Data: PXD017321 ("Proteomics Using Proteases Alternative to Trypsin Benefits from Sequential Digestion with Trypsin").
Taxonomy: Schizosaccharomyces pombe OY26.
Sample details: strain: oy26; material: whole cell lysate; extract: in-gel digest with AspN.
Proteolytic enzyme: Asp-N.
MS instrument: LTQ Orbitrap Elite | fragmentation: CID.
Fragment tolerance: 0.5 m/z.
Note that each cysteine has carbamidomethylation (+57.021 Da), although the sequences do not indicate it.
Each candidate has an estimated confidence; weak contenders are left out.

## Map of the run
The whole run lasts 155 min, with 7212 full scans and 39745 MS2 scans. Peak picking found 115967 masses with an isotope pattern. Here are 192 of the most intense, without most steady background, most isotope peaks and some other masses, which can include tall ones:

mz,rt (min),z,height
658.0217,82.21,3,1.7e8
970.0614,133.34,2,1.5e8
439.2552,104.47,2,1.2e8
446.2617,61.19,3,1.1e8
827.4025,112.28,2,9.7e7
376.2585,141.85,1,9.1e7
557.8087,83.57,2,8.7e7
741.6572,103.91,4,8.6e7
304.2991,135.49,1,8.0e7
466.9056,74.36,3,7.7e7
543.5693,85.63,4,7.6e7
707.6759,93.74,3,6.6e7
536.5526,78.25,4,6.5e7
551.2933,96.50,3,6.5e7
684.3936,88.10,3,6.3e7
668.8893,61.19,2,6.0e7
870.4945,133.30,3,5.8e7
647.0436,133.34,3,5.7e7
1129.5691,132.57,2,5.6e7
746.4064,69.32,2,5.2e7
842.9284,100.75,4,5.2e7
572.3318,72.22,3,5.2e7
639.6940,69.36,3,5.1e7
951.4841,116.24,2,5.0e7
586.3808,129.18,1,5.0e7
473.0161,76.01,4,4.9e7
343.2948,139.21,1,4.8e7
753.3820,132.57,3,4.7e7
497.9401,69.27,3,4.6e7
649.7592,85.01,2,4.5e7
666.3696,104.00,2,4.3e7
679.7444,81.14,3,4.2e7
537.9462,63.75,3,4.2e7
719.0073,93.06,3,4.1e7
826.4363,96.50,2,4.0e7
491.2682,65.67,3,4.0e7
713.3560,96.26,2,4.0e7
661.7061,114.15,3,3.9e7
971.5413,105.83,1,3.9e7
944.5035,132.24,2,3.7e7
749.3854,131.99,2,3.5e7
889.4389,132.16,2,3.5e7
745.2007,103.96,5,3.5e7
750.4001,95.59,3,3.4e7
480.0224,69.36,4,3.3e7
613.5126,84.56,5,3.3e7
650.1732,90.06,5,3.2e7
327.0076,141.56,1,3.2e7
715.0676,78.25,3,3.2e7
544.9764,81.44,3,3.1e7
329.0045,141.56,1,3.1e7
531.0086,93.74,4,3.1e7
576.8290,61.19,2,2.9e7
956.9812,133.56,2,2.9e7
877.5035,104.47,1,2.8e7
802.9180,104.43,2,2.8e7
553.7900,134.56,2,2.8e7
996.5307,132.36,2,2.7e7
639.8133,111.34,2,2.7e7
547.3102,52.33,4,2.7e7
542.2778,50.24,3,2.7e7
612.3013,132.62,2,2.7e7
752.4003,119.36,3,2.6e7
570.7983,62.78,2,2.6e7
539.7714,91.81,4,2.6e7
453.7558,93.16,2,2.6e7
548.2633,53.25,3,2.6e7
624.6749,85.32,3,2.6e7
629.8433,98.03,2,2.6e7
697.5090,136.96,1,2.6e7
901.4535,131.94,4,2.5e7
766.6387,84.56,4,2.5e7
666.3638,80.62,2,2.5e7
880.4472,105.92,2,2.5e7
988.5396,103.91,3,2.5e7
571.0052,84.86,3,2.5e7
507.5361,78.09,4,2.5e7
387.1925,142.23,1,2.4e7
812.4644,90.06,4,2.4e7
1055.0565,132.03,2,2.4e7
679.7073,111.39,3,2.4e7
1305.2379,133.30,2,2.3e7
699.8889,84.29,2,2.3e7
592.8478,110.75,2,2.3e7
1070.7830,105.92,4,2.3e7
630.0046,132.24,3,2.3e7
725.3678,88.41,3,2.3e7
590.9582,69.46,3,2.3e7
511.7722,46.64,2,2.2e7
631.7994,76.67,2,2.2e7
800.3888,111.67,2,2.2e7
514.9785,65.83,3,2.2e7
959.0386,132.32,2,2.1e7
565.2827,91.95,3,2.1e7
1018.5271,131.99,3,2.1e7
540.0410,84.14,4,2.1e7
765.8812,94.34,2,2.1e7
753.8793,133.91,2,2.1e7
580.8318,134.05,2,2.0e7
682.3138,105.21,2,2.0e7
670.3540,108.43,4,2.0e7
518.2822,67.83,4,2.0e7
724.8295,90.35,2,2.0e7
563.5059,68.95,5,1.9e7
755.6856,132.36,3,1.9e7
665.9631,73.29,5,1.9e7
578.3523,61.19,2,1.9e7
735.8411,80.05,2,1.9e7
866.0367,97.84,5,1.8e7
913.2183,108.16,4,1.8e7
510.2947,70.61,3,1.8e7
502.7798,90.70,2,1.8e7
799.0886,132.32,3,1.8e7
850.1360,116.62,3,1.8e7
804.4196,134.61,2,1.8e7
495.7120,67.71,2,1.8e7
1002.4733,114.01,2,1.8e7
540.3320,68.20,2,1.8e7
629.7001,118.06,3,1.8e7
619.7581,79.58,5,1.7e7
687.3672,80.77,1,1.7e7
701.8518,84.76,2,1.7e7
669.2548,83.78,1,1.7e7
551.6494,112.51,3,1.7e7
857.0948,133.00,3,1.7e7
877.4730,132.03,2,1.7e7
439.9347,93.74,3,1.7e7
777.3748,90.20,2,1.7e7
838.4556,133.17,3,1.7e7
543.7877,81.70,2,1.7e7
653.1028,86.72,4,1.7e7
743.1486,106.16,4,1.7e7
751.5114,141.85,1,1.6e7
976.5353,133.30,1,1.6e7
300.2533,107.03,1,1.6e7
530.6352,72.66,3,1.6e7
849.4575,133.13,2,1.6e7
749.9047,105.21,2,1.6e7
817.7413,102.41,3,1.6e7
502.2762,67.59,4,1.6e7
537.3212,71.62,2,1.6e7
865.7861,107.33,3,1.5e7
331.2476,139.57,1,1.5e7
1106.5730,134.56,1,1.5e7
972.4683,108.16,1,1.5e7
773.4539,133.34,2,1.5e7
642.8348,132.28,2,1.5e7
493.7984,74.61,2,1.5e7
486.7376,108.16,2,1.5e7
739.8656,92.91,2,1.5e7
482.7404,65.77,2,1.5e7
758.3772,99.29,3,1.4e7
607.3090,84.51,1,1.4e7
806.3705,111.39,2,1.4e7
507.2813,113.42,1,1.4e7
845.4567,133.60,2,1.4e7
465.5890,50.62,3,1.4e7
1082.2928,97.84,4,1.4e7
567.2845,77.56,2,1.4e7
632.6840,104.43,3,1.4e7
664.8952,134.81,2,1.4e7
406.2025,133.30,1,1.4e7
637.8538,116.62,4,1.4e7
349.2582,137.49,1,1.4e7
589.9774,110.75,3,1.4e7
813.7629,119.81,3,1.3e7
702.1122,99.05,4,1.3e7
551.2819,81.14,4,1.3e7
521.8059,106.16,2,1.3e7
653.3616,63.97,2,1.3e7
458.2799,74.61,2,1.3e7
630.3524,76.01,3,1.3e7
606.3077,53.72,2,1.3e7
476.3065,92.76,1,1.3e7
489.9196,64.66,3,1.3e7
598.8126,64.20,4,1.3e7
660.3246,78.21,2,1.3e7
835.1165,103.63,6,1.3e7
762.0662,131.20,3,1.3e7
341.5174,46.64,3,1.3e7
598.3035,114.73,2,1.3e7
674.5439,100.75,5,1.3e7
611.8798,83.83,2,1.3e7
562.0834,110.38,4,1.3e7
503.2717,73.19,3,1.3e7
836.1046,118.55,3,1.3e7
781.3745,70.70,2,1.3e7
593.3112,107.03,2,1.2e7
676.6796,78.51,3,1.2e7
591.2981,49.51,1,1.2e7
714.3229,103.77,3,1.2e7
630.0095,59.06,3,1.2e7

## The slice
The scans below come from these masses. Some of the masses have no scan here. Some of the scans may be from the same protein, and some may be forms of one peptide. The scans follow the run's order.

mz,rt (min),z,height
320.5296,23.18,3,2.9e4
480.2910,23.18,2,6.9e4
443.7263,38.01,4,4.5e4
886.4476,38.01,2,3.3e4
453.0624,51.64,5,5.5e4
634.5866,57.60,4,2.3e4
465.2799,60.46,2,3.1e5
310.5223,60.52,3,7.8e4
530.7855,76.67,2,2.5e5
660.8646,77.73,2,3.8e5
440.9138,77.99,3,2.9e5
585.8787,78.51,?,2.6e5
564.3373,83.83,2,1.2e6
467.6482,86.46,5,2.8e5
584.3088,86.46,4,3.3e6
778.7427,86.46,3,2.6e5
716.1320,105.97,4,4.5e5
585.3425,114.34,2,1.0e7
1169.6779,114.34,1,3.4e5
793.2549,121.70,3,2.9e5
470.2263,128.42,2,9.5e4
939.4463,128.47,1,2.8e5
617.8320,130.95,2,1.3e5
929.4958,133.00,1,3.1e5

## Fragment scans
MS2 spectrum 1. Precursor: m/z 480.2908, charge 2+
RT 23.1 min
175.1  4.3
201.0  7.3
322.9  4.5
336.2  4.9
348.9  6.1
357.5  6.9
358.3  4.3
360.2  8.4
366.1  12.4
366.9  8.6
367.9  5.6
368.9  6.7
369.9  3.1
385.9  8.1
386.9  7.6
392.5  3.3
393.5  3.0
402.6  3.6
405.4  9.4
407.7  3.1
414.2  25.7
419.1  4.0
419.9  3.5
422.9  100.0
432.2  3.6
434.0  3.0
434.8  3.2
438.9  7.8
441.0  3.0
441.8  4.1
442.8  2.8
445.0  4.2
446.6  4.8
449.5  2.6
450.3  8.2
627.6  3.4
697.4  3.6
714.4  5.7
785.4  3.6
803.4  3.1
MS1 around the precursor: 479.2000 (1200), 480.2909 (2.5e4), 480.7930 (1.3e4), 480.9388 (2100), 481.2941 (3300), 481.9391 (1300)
Explained peaks: y1 +R (175.1); y3 +KG (360.2); y6(2+) +SKR (366.1); y7(2+) +I (422.9); b7 (785.4); y6-NH3 (714.4); a2 (201.0); y7-H2O(2+) or y7-NH3(2+) (414.2)
Top hit: DISKRKGR
Estimated confidence: 99%
Other contenders: none in contention
Protein: Vacuolar transporter chaperone complex subunit 4 (vtc4, P78810)

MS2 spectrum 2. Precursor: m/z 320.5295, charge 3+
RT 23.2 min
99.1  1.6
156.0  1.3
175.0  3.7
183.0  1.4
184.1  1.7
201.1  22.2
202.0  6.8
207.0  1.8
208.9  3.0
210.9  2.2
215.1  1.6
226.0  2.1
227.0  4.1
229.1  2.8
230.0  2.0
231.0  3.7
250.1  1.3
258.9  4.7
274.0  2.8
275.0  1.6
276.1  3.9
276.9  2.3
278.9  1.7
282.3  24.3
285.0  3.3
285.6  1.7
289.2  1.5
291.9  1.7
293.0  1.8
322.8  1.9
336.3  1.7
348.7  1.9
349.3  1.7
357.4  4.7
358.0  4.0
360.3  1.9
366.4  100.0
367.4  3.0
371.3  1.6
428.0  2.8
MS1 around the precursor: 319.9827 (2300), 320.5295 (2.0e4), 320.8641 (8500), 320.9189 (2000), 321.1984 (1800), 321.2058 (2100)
Explained peaks: y1 +R (175.0); y6(2+) (366.4); y7(3+) +I (282.3); b2 +DI (229.1); a2 or b5(3+) (201.1)
Top hit: DISKRKGR
Estimated confidence: 99%
Other contenders: none in contention
Protein: Vacuolar transporter chaperone complex subunit 4 (vtc4, P78810)

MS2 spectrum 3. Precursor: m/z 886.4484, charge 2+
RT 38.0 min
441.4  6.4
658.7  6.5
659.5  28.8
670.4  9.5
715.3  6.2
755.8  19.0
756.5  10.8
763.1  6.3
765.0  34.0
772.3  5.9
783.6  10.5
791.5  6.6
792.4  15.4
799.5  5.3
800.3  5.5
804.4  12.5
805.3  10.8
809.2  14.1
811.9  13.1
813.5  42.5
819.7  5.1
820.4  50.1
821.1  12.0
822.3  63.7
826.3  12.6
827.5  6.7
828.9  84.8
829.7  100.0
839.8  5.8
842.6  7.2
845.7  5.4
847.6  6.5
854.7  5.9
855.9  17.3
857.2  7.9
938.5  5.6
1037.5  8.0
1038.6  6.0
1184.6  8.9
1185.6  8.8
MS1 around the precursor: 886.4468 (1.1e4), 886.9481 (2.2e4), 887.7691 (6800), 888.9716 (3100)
Explained peaks: y3 +HRE (441.4); y5 +KT (670.4); y6 +R (826.3); y13(2+) (828.9); y7-NH3 (938.5); y8-NH3 (1037.5); y9-NH3 (1184.6); b7-H2O (799.5); b7-NH3 (800.3); y6 isotope (827.5); y8-NH3 isotope (1038.6)
Top hit: DNNNIFVERKTHRE
Estimated confidence: 90%
Other contenders: none in contention
Protein: Vacuolar transporter chaperone complex subunit 4 (vtc4, P78810)

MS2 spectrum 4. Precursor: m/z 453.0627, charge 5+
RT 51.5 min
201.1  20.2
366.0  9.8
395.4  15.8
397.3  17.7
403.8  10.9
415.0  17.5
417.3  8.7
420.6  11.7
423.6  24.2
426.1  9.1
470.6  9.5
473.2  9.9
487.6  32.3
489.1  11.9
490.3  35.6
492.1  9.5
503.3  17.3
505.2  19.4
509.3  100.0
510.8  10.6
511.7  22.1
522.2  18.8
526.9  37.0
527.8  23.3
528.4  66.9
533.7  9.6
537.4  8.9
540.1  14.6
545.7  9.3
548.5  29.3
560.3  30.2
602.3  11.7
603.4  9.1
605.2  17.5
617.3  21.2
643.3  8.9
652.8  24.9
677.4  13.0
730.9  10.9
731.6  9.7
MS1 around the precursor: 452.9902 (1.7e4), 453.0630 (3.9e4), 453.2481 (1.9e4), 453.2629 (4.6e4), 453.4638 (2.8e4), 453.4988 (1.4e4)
Explained peaks: y4 (503.3); y5 +N (617.3); b13(2+) (730.9); b13(3+) (487.6); a2 (201.1)
Top hit: DISKRKGRDSFVAALNSRLK
Estimated confidence: 90%
Other contenders: none in contention
Protein: Vacuolar transporter chaperone complex subunit 4 (vtc4, P78810)

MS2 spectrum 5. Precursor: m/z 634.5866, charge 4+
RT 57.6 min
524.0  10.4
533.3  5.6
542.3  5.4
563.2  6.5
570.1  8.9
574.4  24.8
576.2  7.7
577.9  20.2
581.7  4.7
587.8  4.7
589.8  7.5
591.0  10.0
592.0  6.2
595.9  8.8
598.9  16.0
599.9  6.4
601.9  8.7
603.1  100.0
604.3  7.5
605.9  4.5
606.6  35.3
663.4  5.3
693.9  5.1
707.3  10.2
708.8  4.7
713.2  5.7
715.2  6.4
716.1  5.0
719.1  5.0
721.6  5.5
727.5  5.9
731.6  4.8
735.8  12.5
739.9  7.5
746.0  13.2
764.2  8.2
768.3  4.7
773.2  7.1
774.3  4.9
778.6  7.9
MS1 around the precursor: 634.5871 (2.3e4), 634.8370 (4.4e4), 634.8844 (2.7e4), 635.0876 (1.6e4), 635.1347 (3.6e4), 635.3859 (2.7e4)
Explained peaks: -
Top hit: no reliable match

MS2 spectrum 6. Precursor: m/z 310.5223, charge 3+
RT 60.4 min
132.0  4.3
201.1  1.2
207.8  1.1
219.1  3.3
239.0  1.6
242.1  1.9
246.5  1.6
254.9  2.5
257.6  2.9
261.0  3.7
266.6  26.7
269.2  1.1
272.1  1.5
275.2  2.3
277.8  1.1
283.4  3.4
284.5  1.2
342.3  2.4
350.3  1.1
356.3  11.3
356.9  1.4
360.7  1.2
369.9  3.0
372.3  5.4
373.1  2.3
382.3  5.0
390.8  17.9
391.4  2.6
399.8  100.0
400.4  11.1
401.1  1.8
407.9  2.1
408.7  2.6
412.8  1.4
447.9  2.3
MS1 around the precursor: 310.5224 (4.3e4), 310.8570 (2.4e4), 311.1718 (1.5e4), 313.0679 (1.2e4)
Explained peaks: y1 +L (132.0); y2 +S (219.1); y6(2+) (372.3); y7(2+) +A (407.9); b6(2+) (356.3); b7(2+) +S (399.8); b7-H2O(2+) (390.8)
Top hit: DARVRISL
Estimated confidence: 90%
Other contenders: none in contention
Protein: Vacuolar transporter chaperone complex subunit 4 (vtc4, P78810)

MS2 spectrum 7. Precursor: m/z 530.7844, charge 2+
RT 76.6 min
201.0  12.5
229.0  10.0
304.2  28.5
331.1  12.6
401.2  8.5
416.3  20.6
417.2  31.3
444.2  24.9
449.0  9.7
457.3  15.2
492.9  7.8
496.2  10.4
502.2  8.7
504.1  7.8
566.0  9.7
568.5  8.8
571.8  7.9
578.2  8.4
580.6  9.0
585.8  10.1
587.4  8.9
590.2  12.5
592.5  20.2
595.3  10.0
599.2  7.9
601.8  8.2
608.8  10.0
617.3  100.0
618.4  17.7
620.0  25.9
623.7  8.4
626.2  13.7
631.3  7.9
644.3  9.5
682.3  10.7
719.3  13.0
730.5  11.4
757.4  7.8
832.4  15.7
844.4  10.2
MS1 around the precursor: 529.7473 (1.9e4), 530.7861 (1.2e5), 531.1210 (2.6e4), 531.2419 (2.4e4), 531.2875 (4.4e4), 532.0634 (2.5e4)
Explained peaks: y2 +RE (304.2); y3 +I (417.2); y5 +SL (617.3); y6 +L (730.5); y7 +N (844.4); b3 +DTN (331.1); b4 +L (444.2); b6 +SL (644.3); b7 +I (757.4); y5-H2O (599.2); b6-H2O (626.2); y5 isotope (618.4)
Top hit: DTNLSLIRE
Estimated confidence: 99%
Other contenders: none in contention
Protein: Vacuolar transporter chaperone complex subunit 4 (vtc4, P78810)

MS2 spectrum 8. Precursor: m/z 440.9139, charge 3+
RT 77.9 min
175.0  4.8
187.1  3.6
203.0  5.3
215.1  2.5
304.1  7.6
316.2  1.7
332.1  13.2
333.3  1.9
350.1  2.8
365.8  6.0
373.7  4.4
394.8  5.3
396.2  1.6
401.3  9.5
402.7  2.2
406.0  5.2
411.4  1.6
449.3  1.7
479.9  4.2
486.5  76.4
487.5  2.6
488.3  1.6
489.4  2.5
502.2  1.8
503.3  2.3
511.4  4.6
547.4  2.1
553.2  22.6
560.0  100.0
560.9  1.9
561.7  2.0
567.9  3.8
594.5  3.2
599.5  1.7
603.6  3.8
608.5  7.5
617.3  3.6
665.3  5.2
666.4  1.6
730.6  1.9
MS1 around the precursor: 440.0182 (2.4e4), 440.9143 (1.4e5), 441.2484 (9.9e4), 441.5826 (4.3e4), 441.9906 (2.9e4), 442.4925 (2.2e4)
Explained peaks: y4 (503.3); y5 +N (617.3); y6(2+) +L (365.8); y7(2+) +A (401.3); y9(2+) +VA (486.5); y10(2+) +F (560.0); y11(2+) +S (603.6); b2 +DS (203.0); b3 +F (350.1); b3-H2O (332.1); a2 (175.0)
Top hit: DSFVAALNSRLK
Estimated confidence: 99%
Other contenders: none in contention
Protein: Vacuolar transporter chaperone complex subunit 4 (vtc4, P78810)

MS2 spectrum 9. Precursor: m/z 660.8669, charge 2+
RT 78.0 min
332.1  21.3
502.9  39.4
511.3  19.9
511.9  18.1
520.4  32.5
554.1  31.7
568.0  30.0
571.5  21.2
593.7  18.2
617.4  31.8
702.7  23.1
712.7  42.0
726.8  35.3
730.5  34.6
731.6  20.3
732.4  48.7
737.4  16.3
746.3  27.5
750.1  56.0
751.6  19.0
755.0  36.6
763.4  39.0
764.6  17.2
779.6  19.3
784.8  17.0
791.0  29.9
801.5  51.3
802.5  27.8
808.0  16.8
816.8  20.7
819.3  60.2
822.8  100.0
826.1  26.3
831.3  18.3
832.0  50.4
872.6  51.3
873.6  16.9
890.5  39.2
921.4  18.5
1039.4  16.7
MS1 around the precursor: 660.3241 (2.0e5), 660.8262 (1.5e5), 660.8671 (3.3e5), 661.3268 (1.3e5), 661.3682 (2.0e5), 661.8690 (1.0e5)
Explained peaks: y5 (617.4); y6 +L (730.5); y7 +A (801.5); y8 +A (872.6); b5 (520.4); b3-H2O (332.1); y6 isotope (731.6); y7 isotope (802.5); y8 isotope (873.6)
Top hit: DSFVAALNSRLK
Estimated confidence: 90%
Other contenders: none in contention
Protein: Vacuolar transporter chaperone complex subunit 4 (vtc4, P78810)

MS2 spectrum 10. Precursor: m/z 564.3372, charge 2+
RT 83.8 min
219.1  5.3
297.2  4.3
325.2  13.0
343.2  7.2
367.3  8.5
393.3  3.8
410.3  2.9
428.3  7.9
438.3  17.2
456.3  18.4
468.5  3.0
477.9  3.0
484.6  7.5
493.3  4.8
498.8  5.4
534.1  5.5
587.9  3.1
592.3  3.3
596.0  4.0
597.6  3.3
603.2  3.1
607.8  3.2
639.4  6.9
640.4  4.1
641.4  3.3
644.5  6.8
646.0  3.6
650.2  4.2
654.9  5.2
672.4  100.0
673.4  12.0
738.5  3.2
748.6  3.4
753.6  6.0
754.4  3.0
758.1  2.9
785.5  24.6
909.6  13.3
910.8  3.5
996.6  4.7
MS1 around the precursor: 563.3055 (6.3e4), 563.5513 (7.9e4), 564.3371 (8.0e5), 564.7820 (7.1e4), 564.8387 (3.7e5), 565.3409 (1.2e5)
Explained peaks: y2 +SL (219.1); y6 (672.4); y7 +I (785.5); y7(2+) (393.3); y9(2+) +SI (493.3); b4 (343.2); b5 +I (456.3); b9 (909.6); b10 +S (996.6); b4-H2O (325.2); b5-H2O (438.3); a5 (428.3); y6 isotope (673.4)
Top hit: AASIIPKEVSL
Estimated confidence: 99%
Other contenders: none in contention
Protein: Small ribosomal subunit protein uS7B (rps502, Q9P3T6)

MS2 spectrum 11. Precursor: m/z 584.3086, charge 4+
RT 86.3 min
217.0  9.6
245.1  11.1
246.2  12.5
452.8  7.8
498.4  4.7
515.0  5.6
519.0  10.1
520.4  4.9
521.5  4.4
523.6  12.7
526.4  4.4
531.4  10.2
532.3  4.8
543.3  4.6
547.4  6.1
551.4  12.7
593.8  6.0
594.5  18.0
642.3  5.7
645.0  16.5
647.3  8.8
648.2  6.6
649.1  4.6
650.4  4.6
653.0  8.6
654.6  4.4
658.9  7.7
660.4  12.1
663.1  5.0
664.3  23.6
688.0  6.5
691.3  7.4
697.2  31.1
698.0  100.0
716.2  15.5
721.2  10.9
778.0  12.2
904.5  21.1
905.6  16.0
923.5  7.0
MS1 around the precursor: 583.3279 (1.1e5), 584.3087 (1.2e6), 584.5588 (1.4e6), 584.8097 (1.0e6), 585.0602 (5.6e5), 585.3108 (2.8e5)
Explained peaks: y2 +VK (246.2); y5 +GVE (531.4); y6 +E (660.4); y8 +PF (904.5); y8(2+) (452.8); y9(2+) +F (526.4); y11(2+) +NK (647.3); y12(2+) +F (721.2); y13(3+) +L (519.0); y16(3+) +HIK (645.0); b2 +DE (245.1); b12(2+) (716.2); b18(3+) (697.2); a2 (217.0); y5 isotope (532.3)
Top hit: DETGHIKLFNKFPFEGVEVK
Estimated confidence: 99%
Other contenders: none in contention
Protein: Small ribosomal subunit protein uS7B (rps502, Q9P3T6)

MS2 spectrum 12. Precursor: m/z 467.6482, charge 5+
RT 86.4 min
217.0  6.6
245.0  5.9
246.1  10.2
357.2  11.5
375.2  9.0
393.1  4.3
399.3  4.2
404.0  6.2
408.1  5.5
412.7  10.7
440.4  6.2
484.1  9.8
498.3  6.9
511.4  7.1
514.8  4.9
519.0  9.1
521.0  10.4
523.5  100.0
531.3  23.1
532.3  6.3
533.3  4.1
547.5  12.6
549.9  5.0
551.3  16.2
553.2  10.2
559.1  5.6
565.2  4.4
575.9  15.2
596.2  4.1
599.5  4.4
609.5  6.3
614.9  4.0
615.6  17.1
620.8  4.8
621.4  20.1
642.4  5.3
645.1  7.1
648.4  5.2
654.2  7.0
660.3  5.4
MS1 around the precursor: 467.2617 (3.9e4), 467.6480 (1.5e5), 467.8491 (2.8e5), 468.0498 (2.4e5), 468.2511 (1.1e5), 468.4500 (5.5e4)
Same neutral mass as scan 11, at another charge and at about the same time. Shared peaks include scan 11's b2, y2, y5 and y6.
Explained peaks: y2 +VK (246.1); y3 +E (375.2); y5 +GV (531.3); y6 +E (660.3); b2 +DE (245.0); y3-H2O (357.2); a2 (217.0); y5 isotope (532.3)
Top hit: DETGHIKLFNKFPFEGVEVK
Estimated confidence: 99%
Other contenders: none in contention
Protein: Small ribosomal subunit protein uS7B (rps502, Q9P3T6)

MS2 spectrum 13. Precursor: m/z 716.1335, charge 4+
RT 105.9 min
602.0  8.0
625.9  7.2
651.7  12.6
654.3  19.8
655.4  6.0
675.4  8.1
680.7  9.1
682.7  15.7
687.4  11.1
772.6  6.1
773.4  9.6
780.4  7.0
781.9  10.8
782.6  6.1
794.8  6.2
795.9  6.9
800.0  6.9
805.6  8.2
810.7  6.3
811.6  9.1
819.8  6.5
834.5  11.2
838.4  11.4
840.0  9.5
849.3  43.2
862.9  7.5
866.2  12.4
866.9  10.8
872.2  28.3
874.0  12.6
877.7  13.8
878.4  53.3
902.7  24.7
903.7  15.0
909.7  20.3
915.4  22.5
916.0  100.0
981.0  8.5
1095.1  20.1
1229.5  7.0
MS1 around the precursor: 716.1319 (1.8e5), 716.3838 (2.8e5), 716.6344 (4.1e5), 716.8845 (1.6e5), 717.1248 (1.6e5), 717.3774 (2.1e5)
Explained peaks: y7 (773.4); b14(2+) (838.4); b17(2+) +EGV (981.0); b17(3+) (654.3); b8-NH3 (877.7); y8 or b15(2+) (902.7)
Top hit: DETGHIKLFNKFPFEGVEVKDISLV
Estimated confidence: 90%
Other contenders: none in contention
Protein: Small ribosomal subunit protein uS7B (rps502, Q9P3T6)

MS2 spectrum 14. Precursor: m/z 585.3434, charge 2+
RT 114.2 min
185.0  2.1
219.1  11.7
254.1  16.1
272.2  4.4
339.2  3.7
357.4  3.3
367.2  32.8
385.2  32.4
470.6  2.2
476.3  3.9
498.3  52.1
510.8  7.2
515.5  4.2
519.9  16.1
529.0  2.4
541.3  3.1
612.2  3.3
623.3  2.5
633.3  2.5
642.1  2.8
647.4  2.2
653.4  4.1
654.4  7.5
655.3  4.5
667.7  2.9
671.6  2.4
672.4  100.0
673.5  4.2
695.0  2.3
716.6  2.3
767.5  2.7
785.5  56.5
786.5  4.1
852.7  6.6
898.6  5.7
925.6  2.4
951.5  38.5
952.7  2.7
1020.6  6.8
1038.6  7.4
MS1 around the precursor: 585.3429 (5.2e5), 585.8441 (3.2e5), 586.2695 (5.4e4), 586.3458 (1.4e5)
Against scan 10, the neutral mass is about 42.01 Da heavier. Recurring here: that scan's y2, y6 and y7. Moved by the same mass: scan 10's b4 to 385.2, b5 to 498.3, b9 to 951.5, b10 to 1038.6.
Explained peaks: y2 +SL (219.1); y6 (672.4); y7 +I (785.5); y8 +I (898.6); y10(2+) +AS (529.0); b2 +[Acetyl]-AA (185.0); b3 +S (272.2); b4 +I (385.2); b5 +I (498.3); b9 (951.5); b10 +S (1038.6); y6-H2O (654.4); y7-H2O (767.5); b3-H2O (254.1); b4-H2O (367.2); b10-H2O (1020.6); b10(2+) or y10-H2O(2+) (519.9); y6 isotope (673.5); y7 isotope (786.5); b9 isotope (952.7)
Top hit: [Acetyl]-AASIIPKEVSL
Estimated confidence: 99%
Other contenders: none in contention
Protein: Small ribosomal subunit protein uS7B (rps502, Q9P3T6)

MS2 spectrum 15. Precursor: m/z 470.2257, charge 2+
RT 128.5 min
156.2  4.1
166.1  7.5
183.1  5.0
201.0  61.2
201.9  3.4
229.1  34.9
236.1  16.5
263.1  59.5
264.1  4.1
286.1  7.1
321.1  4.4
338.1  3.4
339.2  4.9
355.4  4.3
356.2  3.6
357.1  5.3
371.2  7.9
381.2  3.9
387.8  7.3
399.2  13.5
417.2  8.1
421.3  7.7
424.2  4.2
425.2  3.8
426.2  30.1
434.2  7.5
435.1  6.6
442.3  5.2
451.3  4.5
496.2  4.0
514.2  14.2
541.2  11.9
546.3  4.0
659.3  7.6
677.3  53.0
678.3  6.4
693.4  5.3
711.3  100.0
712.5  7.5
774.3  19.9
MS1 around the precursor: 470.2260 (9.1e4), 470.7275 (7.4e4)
Explained peaks: y1 +F (166.1); y2 +P (263.1); y3 +Y (426.2); y4 +D (541.2); y6 +GI (711.3); b2 +DI (229.1); b3 +G (286.1); b4 +I (399.2); b5 +D (514.2); b6 +Y (677.3); b7 +P (774.3); b4-H2O (381.2); b5-H2O (496.2); b6-H2O (659.3); a2 (201.0); a4 (371.2); b6 isotope (678.3)
Top hit: DIGIDYPF
Estimated confidence: 99%
Other contenders: none in contention
Protein: Vacuolar transporter chaperone complex subunit 4 (vtc4, P78810)

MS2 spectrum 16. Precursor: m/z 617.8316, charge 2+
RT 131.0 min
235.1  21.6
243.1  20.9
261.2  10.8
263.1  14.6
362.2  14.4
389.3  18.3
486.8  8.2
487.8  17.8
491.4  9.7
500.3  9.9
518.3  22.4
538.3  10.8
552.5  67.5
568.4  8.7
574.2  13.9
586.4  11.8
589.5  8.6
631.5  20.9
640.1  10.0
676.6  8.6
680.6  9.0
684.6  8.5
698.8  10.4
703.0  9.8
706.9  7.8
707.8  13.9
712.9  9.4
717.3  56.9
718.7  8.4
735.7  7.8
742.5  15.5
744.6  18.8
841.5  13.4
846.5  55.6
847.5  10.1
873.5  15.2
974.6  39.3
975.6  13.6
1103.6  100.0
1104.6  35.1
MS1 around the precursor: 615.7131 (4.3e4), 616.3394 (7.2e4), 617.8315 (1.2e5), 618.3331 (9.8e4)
Explained peaks: y2 +EL (261.2); y3 +K (389.3); y4 +E (518.3); y5 +L (631.5); y6 +L (744.6); y7 +E (873.5); y8(2+) +V (486.8); b2 +DF (263.1); b3 +V (362.2); b4 +E (491.4); b6 +LL (717.3); b7 +E (846.5); b8 +K (974.6); b8(2+) (487.8); b9 +E (1103.6); b9(2+) (552.5); y2-H2O (243.1); y4-H2O (500.3); b5-H2O (586.4); a2 (235.1); b7 isotope (847.5); b8 isotope (975.6); b9 isotope (1104.6)
Top hit: DFVELLEKEL
Estimated confidence: 99%
Other contenders: none in contention
Protein: Vacuolar transporter chaperone complex subunit 4 (vtc4, P78810)

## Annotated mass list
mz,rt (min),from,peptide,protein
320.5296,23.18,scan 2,DISKRKGR,vtc4
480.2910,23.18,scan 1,DISKRKGR,vtc4
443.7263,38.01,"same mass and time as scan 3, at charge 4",DNNNIFVERKTHRE,vtc4
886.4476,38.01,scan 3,DNNNIFVERKTHRE,vtc4
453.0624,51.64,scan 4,DISKRKGRDSFVAALNSRLK,vtc4
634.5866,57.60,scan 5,unlabelled,-
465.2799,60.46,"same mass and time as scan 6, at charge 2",DARVRISL,vtc4
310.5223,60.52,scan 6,DARVRISL,vtc4
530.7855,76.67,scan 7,DTNLSLIRE,vtc4
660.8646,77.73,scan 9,DSFVAALNSRLK,vtc4
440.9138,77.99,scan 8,DSFVAALNSRLK,vtc4
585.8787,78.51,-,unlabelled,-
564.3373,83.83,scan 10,AASIIPKEVSL,rps502
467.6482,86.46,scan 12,DETGHIKLFNKFPFEGVEVK,rps502
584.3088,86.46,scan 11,DETGHIKLFNKFPFEGVEVK,rps502
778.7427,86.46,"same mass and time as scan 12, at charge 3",DETGHIKLFNKFPFEGVEVK,rps502
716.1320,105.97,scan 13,DETGHIKLFNKFPFEGVEVKDISLV,rps502
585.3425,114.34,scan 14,[Acetyl]-AASIIPKEVSL,rps502
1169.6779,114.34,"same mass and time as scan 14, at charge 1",[Acetyl]-AASIIPKEVSL,rps502
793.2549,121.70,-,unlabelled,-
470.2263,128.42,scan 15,DIGIDYPF,vtc4
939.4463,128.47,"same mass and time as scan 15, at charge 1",DIGIDYPF,vtc4
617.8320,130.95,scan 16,DFVELLEKEL,vtc4
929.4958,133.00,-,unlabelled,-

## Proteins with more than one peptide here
- Scans 1, 2, 3, 4, 6, 7, 8, 9, 15 and 16: 8 peptides of Vacuolar transporter chaperone complex subunit 4 (vtc4, P78810). These scans cover residues 45-54, 270-283, 367-383, 397-404 and 558-577 of its 721 residues.
- Scans 10, 11, 12, 13 and 14: 3 peptides of Small ribosomal subunit protein uS7B (rps502, Q9P3T6). These scans cover residues 2-37 of its 203 residues.